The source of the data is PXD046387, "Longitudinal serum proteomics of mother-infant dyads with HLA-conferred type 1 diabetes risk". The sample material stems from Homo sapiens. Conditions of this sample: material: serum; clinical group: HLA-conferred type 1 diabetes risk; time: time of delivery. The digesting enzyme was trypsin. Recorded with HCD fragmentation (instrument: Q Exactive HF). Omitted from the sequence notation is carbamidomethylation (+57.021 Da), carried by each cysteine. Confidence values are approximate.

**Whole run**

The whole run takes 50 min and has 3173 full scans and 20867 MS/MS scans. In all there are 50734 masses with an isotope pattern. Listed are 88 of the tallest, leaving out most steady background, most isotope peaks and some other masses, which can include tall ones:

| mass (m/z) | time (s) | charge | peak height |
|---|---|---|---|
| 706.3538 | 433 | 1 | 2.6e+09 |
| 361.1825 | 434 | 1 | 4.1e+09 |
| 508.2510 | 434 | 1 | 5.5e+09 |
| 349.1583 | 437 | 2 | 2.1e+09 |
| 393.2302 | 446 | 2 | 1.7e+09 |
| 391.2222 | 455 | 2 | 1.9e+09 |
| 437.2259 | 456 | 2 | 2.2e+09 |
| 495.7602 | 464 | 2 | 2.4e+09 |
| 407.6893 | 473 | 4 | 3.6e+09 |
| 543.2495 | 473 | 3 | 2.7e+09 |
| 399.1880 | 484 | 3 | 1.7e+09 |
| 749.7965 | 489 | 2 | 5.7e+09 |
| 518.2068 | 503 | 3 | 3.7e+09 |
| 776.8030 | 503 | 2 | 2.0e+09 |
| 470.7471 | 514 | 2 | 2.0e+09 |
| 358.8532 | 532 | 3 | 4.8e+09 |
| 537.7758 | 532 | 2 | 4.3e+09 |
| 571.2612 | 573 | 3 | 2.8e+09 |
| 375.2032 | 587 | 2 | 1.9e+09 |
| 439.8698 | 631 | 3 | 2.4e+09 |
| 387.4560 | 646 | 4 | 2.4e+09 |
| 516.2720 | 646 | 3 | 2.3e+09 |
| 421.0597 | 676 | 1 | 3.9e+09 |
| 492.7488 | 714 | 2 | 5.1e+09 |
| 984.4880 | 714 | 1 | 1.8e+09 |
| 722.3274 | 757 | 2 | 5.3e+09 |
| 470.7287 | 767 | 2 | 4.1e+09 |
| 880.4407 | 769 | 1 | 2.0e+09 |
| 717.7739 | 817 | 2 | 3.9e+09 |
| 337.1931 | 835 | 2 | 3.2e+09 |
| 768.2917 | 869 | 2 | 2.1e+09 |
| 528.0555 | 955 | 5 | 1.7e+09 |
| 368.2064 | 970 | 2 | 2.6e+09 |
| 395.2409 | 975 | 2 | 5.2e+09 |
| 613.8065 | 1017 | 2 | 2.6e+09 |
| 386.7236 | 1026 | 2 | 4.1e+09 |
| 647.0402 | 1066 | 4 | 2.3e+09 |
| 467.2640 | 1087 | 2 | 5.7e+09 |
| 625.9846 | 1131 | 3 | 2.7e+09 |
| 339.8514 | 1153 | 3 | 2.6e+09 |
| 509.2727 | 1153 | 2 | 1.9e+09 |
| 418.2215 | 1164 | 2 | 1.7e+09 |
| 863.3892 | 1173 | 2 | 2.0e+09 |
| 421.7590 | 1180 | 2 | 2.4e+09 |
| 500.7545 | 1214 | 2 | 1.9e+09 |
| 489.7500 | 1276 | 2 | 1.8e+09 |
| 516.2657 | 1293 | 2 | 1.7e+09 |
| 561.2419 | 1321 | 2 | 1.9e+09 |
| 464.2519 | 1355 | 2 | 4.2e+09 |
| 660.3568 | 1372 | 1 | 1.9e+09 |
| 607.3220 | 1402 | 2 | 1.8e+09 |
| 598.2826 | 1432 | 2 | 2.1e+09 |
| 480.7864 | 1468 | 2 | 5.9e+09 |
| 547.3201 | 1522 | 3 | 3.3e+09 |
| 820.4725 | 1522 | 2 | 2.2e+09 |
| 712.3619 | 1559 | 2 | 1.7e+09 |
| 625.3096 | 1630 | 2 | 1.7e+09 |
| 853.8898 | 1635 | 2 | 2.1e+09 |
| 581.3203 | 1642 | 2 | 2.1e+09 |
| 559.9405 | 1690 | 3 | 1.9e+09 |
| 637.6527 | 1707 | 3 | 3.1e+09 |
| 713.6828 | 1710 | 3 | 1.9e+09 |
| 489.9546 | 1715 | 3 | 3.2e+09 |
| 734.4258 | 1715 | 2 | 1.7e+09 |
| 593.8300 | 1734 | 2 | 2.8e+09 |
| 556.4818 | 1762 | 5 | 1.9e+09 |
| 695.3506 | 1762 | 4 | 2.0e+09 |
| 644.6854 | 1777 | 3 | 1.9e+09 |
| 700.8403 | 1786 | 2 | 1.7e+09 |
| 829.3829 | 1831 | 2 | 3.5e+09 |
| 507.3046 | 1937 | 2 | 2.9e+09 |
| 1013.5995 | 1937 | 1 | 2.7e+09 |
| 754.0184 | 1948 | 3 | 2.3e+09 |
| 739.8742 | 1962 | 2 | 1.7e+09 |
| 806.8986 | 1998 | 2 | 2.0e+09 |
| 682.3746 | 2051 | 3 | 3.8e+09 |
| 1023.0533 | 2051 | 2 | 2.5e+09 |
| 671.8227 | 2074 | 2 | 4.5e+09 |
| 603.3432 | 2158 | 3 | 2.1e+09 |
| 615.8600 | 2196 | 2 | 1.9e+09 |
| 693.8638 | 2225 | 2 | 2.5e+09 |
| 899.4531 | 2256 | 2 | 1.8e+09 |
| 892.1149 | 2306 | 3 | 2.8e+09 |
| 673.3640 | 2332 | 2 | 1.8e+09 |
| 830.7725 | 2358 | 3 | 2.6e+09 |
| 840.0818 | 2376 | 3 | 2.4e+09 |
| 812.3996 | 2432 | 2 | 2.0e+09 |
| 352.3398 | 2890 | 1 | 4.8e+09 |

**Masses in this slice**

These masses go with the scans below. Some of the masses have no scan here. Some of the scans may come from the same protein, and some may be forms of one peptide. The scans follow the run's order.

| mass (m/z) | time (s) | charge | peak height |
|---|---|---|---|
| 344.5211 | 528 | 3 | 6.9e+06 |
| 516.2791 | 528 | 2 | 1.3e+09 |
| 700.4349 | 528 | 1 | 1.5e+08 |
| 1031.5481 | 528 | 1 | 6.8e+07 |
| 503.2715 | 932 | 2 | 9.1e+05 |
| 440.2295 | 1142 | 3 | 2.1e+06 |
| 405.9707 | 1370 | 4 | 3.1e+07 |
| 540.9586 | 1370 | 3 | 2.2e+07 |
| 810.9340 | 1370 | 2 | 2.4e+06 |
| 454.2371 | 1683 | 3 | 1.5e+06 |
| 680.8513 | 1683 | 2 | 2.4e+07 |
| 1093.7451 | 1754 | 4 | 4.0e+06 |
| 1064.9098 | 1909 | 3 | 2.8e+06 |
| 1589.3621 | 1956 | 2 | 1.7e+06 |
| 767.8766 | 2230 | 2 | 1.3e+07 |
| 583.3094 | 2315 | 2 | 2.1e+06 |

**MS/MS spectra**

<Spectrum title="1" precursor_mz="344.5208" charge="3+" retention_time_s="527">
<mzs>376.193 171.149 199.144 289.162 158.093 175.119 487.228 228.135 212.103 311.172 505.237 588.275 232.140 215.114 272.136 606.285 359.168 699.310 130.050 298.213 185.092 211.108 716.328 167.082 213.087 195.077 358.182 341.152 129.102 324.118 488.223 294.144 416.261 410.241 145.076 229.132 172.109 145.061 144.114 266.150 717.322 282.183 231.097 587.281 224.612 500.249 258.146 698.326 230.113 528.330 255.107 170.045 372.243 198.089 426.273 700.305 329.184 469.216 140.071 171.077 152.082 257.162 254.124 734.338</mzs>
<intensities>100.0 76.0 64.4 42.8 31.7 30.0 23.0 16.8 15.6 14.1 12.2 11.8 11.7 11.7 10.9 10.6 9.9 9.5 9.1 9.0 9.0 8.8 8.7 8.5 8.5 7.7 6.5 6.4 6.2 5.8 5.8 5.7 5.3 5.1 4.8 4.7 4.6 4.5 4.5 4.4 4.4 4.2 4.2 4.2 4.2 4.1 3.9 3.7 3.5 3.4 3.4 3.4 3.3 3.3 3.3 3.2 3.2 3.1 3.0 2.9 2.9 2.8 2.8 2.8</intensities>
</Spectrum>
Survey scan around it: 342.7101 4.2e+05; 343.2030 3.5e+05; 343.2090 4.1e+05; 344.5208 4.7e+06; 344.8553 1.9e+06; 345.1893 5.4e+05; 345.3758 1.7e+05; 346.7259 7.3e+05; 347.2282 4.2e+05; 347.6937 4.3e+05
Rank 1: VVVQTESGGR
Estimated confidence: near certain
Source protein: Pregnancy zone protein (PZP, P20742)
Peak annotations:
145.061 int(SG)
158.093 y1-NH3
171.149 a2
175.119 y1
199.144 b2
212.103 int(QT-H2O)
213.087 int(TE-H2O)
215.114 y2-NH3
228.135 int(VQ)
230.113 int(QT)
231.097 int(TE)
232.140 y2
272.136 y3-NH3
289.162 y3
298.213 b3
311.172 int(VQT-H2O)
329.184 int(VQT)
358.182 y4-H2O
359.168 y4-NH3
376.193 y4
426.273 b4
487.228 y5-H2O
505.237 y5
588.275 y6-H2O
606.285 y6
716.328 y7-H2O
717.322 y7-NH3
734.338 y7

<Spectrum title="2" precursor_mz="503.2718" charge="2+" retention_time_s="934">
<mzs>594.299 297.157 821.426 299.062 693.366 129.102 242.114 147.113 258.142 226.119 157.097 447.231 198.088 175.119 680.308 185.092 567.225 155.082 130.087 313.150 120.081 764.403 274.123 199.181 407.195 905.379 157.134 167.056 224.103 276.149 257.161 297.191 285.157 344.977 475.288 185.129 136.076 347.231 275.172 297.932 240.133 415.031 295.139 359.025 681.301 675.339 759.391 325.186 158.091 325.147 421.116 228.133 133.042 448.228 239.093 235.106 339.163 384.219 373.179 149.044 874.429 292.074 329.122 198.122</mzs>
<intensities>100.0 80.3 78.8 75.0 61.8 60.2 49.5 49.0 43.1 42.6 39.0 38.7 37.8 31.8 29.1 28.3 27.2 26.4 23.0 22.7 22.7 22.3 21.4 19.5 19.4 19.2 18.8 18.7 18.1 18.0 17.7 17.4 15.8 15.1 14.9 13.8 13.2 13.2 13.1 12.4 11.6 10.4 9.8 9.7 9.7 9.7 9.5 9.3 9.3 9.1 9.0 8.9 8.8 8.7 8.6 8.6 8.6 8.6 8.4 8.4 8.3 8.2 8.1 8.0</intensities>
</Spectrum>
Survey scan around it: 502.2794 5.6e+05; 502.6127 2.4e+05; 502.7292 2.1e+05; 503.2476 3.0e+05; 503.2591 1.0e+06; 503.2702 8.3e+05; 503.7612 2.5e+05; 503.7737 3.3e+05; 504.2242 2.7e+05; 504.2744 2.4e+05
Rank 1: IAQW[+31.9898]QSLK
Estimated confidence: very likely
Source protein: Pregnancy zone protein (PZP, P20742)
Peak annotations:
129.102 y1-H2O
130.087 y1-NH3
147.113 y1
157.134 a2
185.129 b2
347.231 y3
475.288 y4
675.339 y5-H2O
693.366 y5
821.426 y6
874.429 y7-H2O

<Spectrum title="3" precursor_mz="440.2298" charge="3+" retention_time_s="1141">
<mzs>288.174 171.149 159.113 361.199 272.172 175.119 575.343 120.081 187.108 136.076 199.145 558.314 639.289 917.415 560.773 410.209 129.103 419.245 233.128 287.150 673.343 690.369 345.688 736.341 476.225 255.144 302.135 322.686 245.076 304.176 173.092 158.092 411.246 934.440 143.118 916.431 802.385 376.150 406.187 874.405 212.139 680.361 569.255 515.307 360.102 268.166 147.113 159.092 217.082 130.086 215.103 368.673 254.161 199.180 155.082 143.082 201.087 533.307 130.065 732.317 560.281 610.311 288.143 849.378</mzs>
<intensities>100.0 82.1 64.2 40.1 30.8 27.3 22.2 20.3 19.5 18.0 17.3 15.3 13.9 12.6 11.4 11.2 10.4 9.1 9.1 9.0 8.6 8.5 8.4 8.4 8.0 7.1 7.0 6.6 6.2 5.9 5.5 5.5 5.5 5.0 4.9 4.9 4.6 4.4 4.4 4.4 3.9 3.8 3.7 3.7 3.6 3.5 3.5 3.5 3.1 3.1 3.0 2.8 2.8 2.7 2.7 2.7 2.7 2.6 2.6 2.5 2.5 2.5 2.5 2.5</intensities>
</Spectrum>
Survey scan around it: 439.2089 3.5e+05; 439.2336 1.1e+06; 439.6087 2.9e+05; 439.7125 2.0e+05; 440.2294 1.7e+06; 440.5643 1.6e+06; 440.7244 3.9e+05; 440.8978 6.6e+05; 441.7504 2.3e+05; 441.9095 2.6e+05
Rank 1: VVSVDEN[+0.9840]FRPR
Estimated confidence: near certain
Source protein: Pregnancy zone protein (PZP, P20742)
Peak annotations:
120.081 Imm-F
158.092 y1-NH3
159.113 int(VS-CO)
171.149 a2
175.119 y1
187.108 int(VS)
199.145 b2
215.103 int(VD)
217.082 int(DE-CO)
245.076 int(DE)
254.161 y2-H2O
255.144 y2-NH3
268.166 b3-H2O
272.172 y2
288.174 y4 2+
302.135 int(SVD)
304.176 int(FR)
345.688 y5 2+
360.102 int(DEN[+0.9840])
410.209 y6 2+
411.246 y3-NH3
558.314 y4-NH3
560.773 y9 2+
575.343 y4
610.311 y10 2+
673.343 y5-NH3
690.369 y5
802.385 y6-NH3
916.431 y7-H2O
917.415 y7-NH3
934.440 y7

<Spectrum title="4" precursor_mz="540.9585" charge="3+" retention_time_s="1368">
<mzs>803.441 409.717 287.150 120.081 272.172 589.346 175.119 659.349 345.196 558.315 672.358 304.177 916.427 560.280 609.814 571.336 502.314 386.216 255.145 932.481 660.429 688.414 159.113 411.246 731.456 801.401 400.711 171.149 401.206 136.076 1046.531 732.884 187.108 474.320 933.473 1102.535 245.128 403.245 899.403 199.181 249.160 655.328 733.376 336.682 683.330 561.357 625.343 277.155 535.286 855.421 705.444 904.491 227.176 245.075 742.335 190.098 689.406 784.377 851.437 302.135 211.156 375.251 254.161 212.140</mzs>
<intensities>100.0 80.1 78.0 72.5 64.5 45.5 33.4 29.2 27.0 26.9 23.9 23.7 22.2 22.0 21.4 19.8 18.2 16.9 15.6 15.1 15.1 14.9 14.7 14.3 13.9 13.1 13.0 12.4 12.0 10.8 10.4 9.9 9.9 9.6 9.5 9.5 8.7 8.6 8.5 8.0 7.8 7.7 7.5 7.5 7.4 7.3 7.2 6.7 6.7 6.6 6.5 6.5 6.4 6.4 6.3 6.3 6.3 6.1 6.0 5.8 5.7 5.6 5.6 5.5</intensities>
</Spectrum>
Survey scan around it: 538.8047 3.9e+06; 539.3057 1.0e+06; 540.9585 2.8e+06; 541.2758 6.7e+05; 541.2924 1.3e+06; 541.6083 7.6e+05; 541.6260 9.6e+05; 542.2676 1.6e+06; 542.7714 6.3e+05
Rank 1: FRVVSVDENFRPR
Estimated confidence: near certain
Source protein: Pregnancy zone protein (PZP, P20742)
Peak annotations:
120.081 Imm-F
159.113 int(VS-CO)
175.119 y1
187.108 int(VS)
245.075 int(DE)
254.161 y2-H2O
255.145 y2-NH3
272.172 y2
287.150 b2-NH3
302.135 int(SVD)
304.177 b2
336.682 y5-NH3 2+
345.196 y5 2+
375.251 a3
386.216 b3-NH3
400.711 y6-H2O 2+
401.206 y6-NH3 2+
403.245 b3
409.717 y6 2+
411.246 y3-NH3
474.320 a4
502.314 b4
535.286 precursor-NH3 3+
558.315 y4-NH3
560.280 y9 2+
571.336 b5-H2O
589.346 b5
609.814 y10 2+
659.349 y11 2+
672.358 y5-NH3
688.414 b6
801.401 y6-NH3
803.441 b7
904.491 a8
916.427 y7-NH3
932.481 b8
1046.531 b9
1102.535 y9-NH3

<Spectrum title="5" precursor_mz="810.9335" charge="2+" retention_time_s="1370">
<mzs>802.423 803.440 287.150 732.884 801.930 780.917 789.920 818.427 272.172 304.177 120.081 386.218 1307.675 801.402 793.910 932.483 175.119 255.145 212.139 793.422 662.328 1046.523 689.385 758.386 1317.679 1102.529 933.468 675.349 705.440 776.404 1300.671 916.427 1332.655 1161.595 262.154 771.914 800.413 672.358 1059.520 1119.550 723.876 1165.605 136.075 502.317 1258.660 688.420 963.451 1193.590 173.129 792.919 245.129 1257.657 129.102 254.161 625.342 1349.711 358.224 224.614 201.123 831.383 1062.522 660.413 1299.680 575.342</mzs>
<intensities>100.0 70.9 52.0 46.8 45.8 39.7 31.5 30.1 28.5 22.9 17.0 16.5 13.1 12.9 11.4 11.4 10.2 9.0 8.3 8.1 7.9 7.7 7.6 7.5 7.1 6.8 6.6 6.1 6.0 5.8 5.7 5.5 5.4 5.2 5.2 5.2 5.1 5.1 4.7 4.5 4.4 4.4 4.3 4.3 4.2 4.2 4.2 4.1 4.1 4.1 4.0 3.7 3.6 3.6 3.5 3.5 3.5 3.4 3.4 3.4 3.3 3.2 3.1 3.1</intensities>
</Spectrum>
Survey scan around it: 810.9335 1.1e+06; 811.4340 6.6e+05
The same neutral mass as scan 4, at another charge and at about the same time. Shared peaks include scan 4's b2, b4, b6, b7, b8, b9, y1 and y2.
Rank 1: FRVVSVDENFRPR
Estimated confidence: near certain
Source protein: Pregnancy zone protein (PZP, P20742)
Peak annotations:
120.081 Imm-F
175.119 y1
254.161 y2-H2O
255.145 y2-NH3
272.172 y2
287.150 b2-NH3
304.177 b2
386.218 b3-NH3
502.317 b4
575.342 y4
672.358 y5-NH3
675.349 b11 2+
688.420 b6
689.385 y5
723.876 b12 2+
800.413 y6-H2O
801.402 y6-NH3
801.930 precursor-H2O 2+
802.423 precursor-NH3 2+
803.440 b7
818.427 y6
916.427 y7-NH3
932.483 b8
933.468 y7
1046.523 b9
1102.529 y9-NH3
1119.550 y9
1165.605 a10
1193.590 b10
1299.680 y11-H2O
1300.671 y11-NH3
1317.679 y11
1332.655 b11-NH3
1349.711 b11

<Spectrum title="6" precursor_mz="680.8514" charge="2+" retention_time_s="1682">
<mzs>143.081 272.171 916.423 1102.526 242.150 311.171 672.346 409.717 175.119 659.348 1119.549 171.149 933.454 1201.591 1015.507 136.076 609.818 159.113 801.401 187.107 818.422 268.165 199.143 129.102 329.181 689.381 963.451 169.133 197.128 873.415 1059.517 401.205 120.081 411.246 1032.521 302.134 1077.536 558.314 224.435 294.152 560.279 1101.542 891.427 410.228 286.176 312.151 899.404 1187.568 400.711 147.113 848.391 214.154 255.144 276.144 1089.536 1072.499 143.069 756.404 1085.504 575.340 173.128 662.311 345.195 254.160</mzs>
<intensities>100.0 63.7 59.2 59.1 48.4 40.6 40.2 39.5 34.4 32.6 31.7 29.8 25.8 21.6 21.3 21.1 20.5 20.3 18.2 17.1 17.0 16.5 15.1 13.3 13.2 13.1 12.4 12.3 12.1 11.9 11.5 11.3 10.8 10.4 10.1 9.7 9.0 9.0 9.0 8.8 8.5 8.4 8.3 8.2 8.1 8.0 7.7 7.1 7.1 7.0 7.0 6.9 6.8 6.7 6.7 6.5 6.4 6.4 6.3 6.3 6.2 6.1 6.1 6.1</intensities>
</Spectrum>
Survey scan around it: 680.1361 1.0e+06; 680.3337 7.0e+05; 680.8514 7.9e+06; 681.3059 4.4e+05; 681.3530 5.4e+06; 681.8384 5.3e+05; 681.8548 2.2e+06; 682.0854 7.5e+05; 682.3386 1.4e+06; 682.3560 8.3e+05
Against scan 3, the neutral mass is about 42.02 Da heavier. Shared peaks include that scan's y1, y2 and y4.
Rank 1: [+43.0058]-VVSVDENFRPR
Estimated confidence: very likely
Source protein: Pregnancy zone protein (PZP, P20742)
Peak annotations:
120.081 Imm-F
143.081 b1
159.113 int(VS-CO)
175.119 y1
187.107 int(VS)
214.154 a2
242.150 b2
254.160 y2-H2O
255.144 y2-NH3
268.165 int(VSV-H2O)
272.171 y2
286.176 int(VSV)
302.134 int(SVD)
311.171 b3-H2O
329.181 b3
345.195 y5 2+
400.711 y6-H2O 2+
401.205 y6-NH3 2+
409.717 y6 2+
411.246 y3-NH3
558.314 y4-NH3
560.279 y9 2+
575.340 y4
609.818 y10 2+
672.346 precursor-NH3 2+
689.381 y5
801.401 y6-NH3
818.422 y6
916.423 y7-NH3
933.454 y7
1015.507 y8-NH3
1032.521 y8
1072.499 b9-NH3
1089.536 b9
1101.542 y9-H2O
1102.526 y9-NH3
1119.549 y9
1201.591 y10-NH3

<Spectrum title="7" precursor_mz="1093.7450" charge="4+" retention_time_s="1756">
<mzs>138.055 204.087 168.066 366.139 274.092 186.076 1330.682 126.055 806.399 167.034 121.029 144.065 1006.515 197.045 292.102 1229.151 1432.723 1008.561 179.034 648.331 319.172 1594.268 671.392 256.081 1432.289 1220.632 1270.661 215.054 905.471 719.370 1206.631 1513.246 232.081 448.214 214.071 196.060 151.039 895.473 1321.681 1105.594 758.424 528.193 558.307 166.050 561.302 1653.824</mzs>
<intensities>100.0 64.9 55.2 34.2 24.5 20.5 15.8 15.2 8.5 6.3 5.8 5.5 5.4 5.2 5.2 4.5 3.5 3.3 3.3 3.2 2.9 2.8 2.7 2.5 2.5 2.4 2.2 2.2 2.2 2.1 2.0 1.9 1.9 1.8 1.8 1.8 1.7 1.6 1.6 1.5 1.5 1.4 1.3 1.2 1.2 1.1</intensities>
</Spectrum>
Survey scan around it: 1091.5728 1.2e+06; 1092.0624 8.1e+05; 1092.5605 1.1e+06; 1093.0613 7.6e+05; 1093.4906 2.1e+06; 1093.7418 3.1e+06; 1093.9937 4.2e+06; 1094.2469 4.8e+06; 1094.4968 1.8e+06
Rank 1: KGCVLLSHLN[+1913.6770]ETVTVSASLESGR picked at isotope +1
Estimated confidence: very likely
Source protein: Pregnancy zone protein (PZP, P20742)
Peak annotations:
138.055 HexNAc fragment
144.065 HexNAc fragment
168.066 HexNAc-2H2O
186.076 HexNAc-H2O
204.087 HexNAc
274.092 NeuAc-H2O
292.102 NeuAc
319.172 y3
366.139 HexHexNAc
448.214 y4
528.193 Hex2HexNAc
558.307 b5
561.302 y5
648.331 y6
671.392 b6
719.370 y7
758.424 b7
806.399 y8
895.473 b8
905.471 y9
1006.515 y10
1008.561 b9
1105.594 y11
1206.631 y12
1229.151 Y0 2+
1330.682 Y1 2+
1513.246 Y3 2+
1594.268 Y4 2+

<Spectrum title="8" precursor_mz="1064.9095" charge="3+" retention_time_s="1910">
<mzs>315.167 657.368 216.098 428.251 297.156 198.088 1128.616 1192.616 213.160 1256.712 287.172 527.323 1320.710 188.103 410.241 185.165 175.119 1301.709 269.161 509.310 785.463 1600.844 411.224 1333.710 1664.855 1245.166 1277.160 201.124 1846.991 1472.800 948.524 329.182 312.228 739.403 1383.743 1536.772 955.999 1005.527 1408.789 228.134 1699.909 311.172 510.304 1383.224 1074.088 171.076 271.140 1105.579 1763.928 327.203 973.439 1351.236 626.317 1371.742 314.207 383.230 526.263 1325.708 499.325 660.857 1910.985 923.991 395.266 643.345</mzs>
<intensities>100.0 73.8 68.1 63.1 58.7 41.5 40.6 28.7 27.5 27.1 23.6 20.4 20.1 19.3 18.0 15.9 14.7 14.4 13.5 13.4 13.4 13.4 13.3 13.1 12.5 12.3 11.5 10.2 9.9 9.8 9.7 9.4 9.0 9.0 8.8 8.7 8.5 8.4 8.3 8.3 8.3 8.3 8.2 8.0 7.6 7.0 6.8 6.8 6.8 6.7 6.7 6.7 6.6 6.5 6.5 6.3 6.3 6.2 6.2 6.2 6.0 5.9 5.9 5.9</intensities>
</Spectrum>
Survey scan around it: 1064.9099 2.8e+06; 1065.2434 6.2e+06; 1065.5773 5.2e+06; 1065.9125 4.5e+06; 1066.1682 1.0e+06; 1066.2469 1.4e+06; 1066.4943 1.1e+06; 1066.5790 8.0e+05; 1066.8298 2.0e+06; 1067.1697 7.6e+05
Rank 1: NTVLVLNTQSLVFVQTDKPM[+15.9949]YKPGQTVR
Estimated confidence: near certain
Source protein: Pregnancy zone protein (PZP, P20742)
Peak annotations:
175.119 y1
185.165 int(VL-CO)
188.103 a2
198.088 b2-H2O
201.124 int(TV)
213.160 int(VL)
216.098 b2
228.134 int(LN)
287.172 a3
297.156 b3-H2O
312.228 int(VLV)
314.207 int(TVL)
315.167 b3
327.203 int(VLN)
329.182 y6 2+
410.241 b4-H2O
411.224 b4-NH3
428.251 b4
499.325 a5
509.310 b5-H2O
527.323 b5
657.368 y6
660.857 y11 2+
785.463 y7
923.991 y16-CH4SO 2+
948.524 y8
955.999 y16 2+
1005.527 y17 2+
1105.579 y19 2+
1128.616 y10-CH4SO
1192.616 y10
1245.166 y22-CH4SO 2+
1256.712 y11-CH4SO
1277.160 y22 2+
1301.709 y23-CH4SO 2+
1320.710 y11
1333.710 y23 2+
1351.236 y24-CH4SO 2+
1371.742 y12-CH4SO
1383.224 y24 2+
1536.772 y13
1600.844 y14-CH4SO
1664.855 y14
1699.909 y15-CH4SO
1763.928 y15
1846.991 y16-CH4SO
1910.985 y16

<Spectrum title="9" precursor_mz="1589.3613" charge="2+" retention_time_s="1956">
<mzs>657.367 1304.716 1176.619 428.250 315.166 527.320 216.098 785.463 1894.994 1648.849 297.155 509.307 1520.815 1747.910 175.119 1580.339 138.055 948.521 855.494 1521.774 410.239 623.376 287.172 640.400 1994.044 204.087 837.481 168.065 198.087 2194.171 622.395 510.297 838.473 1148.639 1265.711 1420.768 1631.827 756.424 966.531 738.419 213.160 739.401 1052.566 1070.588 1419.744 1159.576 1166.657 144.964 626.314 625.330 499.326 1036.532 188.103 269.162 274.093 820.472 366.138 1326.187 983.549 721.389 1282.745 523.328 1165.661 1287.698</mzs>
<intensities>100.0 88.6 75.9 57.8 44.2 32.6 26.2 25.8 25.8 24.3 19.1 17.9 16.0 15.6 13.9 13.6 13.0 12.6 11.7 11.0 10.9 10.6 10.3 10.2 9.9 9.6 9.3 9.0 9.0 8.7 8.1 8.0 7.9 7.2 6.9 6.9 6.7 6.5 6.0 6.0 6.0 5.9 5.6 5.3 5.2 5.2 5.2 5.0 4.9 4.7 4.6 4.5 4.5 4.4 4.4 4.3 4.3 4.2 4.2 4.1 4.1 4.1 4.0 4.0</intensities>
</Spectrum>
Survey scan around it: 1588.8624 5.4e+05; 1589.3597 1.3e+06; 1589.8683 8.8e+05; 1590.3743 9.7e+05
Rank 1: NTVLVLNTQSLVFVQTDKPMYKPGQTVR picked at isotope +1
Estimated confidence: near certain
Source protein: Pregnancy zone protein (PZP, P20742)
Peak annotations:
175.119 y1
188.103 a2
198.087 b2-H2O
213.160 int(VL)
216.098 b2
287.172 a3
297.155 b3-H2O
315.166 b3
410.239 b4-H2O
428.250 b4
499.326 a5
509.307 b5-H2O
510.297 b5-NH3
527.320 b5
622.395 b6-H2O
623.376 b6-NH3
640.400 b6
657.367 y6
785.463 y7
837.481 b8-H2O
838.473 b8-NH3
855.494 b8
948.521 y8
966.531 b9-NH3
983.549 b9
1052.566 b10-H2O
1070.588 b10
1165.661 b11-H2O
1166.657 b11-H2O isotope
1176.619 y10
1265.711 b12-NH3
1282.745 b12
1287.698 y11-NH3
1304.716 y11
1419.744 y12
1580.339 precursor-NH3 2+
1631.827 y14-NH3
1648.849 y14
1747.910 y15
1894.994 y16
1994.044 y17
2194.171 y19

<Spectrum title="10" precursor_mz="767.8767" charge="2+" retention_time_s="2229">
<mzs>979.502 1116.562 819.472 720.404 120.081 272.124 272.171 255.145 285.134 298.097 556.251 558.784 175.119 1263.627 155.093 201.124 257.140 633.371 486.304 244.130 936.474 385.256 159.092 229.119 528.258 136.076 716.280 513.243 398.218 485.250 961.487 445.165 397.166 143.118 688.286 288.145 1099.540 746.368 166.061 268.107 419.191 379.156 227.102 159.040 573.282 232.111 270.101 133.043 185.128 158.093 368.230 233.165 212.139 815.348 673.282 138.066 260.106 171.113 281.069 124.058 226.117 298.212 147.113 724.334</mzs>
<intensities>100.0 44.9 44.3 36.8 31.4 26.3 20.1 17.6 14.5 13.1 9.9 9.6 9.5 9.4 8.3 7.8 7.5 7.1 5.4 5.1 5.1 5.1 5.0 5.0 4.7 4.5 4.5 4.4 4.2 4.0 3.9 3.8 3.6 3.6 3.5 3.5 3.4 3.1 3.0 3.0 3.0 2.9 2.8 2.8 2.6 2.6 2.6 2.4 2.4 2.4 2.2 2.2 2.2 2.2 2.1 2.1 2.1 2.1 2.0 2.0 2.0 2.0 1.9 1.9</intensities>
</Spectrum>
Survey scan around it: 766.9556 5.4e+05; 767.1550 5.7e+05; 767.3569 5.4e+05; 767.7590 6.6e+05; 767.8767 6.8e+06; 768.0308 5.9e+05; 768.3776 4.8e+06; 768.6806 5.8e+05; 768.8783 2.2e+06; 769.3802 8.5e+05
Rank 1: [+43.0058]-DLFHCVSFTLPR
Estimated confidence: very likely
Source protein: Pregnancy zone protein (PZP, P20742)
Peak annotations:
120.081 Imm-F
133.043 Imm-C(cam)
158.093 y1-NH3
159.040 b1
175.119 y1
232.111 int(CV-CO)
244.130 a2
255.145 y2-NH3
257.140 int(FH-CO)
260.106 int(CV)
270.101 int(HC-CO)
272.124 b2
272.171 y2
285.134 int(FH)
298.097 int(HC)
368.230 y3-NH3
385.256 y3
397.166 int(HCV)
398.218 int(LFH)
419.191 b3
445.165 int(FHC)
486.304 y4
528.258 a4
556.251 b4
558.784 y9 2+
633.371 y5
688.286 a5
716.280 b5
720.404 y6
815.348 b6
819.472 y7
961.487 y8-H2O
979.502 y8
1099.540 y9-NH3
1116.562 y9
1263.627 y10

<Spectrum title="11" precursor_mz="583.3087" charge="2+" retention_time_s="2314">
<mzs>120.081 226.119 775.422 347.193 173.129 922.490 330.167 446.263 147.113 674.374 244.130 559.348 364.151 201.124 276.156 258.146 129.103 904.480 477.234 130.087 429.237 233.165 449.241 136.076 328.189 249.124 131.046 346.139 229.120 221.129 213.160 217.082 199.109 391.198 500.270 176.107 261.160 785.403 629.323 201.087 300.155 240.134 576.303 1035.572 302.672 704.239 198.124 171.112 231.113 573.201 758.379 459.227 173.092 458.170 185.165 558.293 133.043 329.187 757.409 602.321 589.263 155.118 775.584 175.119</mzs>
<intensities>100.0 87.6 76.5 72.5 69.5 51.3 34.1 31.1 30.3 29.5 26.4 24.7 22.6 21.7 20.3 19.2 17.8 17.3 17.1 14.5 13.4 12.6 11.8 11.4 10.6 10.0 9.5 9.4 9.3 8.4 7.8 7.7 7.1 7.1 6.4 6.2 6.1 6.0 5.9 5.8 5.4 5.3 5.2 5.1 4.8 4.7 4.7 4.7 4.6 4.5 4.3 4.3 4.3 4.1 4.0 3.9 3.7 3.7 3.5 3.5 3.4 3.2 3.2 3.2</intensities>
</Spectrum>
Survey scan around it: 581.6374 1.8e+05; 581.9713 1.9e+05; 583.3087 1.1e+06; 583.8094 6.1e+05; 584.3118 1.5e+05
Rank 1: [+43.0058]-SLFTDLVAEK
Estimated confidence: very likely
Source protein: Pregnancy zone protein (PZP, P20742)
Peak annotations:
120.081 Imm-F
129.103 y1-H2O
130.087 y1-NH3
131.046 b1
147.113 y1
171.112 int(VA)
173.092 int(AE-CO)
185.165 int(LV-CO)
201.087 int(AE)
201.124 int(DL-CO)
213.160 int(LV)
217.082 int(TD)
221.129 int(FT-CO)
226.119 b2-H2O
229.120 int(DL)
231.113 int(FT-H2O)
233.165 int(LF-CO)
244.130 b2
249.124 int(FT)
258.146 y2-H2O
261.160 int(LF)
276.156 y2
300.155 int(VAE)
328.189 int(DLV)
329.187 y3-H2O
330.167 y3-NH3
346.139 int(FTD-H2O)
347.193 y3
364.151 int(FTD)
391.198 b3
429.237 y4-NH3
446.263 y4
477.234 int(LFTD)
559.348 y5
589.263 b5-H2O
674.374 y6
757.409 y7-H2O
775.422 y7
904.480 y8-H2O
922.490 y8
1035.572 y9

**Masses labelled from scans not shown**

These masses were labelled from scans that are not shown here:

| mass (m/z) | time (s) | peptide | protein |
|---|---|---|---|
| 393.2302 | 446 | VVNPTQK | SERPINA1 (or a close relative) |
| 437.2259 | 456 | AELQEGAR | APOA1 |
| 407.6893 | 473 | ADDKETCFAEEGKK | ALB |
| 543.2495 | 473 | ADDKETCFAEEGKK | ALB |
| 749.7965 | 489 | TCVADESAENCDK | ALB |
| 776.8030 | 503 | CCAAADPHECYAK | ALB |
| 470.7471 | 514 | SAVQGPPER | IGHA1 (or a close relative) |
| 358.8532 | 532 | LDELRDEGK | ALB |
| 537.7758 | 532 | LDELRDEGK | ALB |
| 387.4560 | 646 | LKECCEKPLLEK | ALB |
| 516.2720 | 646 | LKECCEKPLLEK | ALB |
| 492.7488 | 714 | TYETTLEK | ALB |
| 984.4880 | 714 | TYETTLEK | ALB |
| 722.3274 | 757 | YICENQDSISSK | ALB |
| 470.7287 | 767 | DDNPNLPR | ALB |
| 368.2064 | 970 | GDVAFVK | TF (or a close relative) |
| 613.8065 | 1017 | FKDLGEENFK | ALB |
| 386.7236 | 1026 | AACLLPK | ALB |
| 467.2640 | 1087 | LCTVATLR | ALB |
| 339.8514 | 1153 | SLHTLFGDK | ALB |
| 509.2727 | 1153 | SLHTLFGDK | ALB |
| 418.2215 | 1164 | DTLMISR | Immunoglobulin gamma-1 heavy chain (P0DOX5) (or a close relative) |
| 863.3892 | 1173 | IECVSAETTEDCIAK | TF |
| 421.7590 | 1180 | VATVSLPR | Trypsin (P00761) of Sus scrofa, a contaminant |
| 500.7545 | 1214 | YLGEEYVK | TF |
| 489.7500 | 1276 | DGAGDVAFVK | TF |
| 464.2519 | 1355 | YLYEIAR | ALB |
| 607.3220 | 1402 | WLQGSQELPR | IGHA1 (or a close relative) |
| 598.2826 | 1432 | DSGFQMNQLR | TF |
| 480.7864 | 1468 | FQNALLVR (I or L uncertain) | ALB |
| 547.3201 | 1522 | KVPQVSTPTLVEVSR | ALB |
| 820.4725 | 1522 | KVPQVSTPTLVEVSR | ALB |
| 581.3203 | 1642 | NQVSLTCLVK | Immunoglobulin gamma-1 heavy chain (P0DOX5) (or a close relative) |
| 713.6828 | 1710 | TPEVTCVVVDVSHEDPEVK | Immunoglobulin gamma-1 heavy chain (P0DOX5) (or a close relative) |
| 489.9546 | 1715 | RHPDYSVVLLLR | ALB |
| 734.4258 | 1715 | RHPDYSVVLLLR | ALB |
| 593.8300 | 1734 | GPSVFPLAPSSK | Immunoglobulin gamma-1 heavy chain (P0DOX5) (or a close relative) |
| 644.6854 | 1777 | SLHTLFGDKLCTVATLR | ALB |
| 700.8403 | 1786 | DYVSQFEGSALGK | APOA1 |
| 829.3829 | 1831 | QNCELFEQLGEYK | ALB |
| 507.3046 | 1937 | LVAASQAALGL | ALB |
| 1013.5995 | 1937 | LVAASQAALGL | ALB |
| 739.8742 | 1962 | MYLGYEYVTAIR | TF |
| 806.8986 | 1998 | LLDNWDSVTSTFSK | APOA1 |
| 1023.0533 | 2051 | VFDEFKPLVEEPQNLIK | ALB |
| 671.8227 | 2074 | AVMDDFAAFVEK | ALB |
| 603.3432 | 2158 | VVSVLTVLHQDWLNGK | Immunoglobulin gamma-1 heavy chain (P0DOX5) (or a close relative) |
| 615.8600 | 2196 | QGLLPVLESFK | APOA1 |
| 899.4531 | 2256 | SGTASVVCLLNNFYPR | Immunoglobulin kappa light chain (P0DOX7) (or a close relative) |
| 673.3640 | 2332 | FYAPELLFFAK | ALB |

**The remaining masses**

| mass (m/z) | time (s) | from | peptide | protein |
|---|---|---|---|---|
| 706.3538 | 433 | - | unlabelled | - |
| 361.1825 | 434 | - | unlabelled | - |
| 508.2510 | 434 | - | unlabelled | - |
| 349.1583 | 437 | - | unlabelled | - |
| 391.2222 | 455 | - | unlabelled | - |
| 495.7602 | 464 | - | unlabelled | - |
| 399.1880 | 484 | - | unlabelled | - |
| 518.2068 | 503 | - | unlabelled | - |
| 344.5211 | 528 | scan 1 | VVVQTESGGR | PZP |
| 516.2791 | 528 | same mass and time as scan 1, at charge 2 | VVVQTESGGR | PZP |
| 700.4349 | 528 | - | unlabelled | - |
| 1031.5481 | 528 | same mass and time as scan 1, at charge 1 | VVVQTESGGR | PZP |
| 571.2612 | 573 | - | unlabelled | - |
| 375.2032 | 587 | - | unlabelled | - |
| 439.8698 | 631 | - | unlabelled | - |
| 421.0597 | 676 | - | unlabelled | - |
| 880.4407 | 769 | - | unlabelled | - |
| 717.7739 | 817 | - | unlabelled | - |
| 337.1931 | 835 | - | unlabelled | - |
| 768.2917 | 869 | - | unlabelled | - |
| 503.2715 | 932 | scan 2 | IAQW[+31.9898]QSLK | PZP |
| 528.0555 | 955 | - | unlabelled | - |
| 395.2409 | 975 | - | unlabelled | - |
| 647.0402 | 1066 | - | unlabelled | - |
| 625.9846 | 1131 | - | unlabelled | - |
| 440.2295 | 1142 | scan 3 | VVSVDEN[+0.9840]FRPR | PZP |
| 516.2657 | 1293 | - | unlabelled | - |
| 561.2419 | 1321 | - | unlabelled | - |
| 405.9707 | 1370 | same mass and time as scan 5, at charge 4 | FRVVSVDENFRPR | PZP |
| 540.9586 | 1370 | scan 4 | FRVVSVDENFRPR | PZP |
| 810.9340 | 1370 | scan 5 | FRVVSVDENFRPR | PZP |
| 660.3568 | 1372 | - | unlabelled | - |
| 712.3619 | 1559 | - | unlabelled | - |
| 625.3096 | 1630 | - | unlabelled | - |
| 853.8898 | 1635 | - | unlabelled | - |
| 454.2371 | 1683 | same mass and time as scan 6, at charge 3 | [+43.0058]-VVSVDENFRPR | PZP |
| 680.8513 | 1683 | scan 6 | [+43.0058]-VVSVDENFRPR | PZP |
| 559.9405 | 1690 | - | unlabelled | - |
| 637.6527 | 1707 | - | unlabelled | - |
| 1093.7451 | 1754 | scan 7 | KGCVLLSHLN[+1913.6770]ETVTVSASLESGR picked at isotope +1 | PZP |
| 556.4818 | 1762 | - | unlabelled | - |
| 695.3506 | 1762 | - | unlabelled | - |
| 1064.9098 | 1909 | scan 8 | NTVLVLNTQSLVFVQTDKPM[+15.9949]YKPGQTVR | PZP |
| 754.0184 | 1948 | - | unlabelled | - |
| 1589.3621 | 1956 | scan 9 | NTVLVLNTQSLVFVQTDKPMYKPGQTVR picked at isotope +1 | PZP |
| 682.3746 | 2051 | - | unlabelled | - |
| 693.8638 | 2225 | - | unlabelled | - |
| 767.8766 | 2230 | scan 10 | [+43.0058]-DLFHCVSFTLPR | PZP |
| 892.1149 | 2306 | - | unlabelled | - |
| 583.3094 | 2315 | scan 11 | [+43.0058]-SLFTDLVAEK | PZP |
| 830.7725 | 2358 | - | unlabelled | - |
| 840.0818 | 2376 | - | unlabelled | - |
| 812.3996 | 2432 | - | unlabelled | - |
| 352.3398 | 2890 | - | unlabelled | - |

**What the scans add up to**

- Scans 1, 2, 3, 4, 5, 6, 7, 8, 9, 10 and 11: 8 peptides of Pregnancy zone protein (PZP, P20742). These scans cover residues 45-67, 71-92, 117-157, 174-181 and 204-213 of its 1482 residues.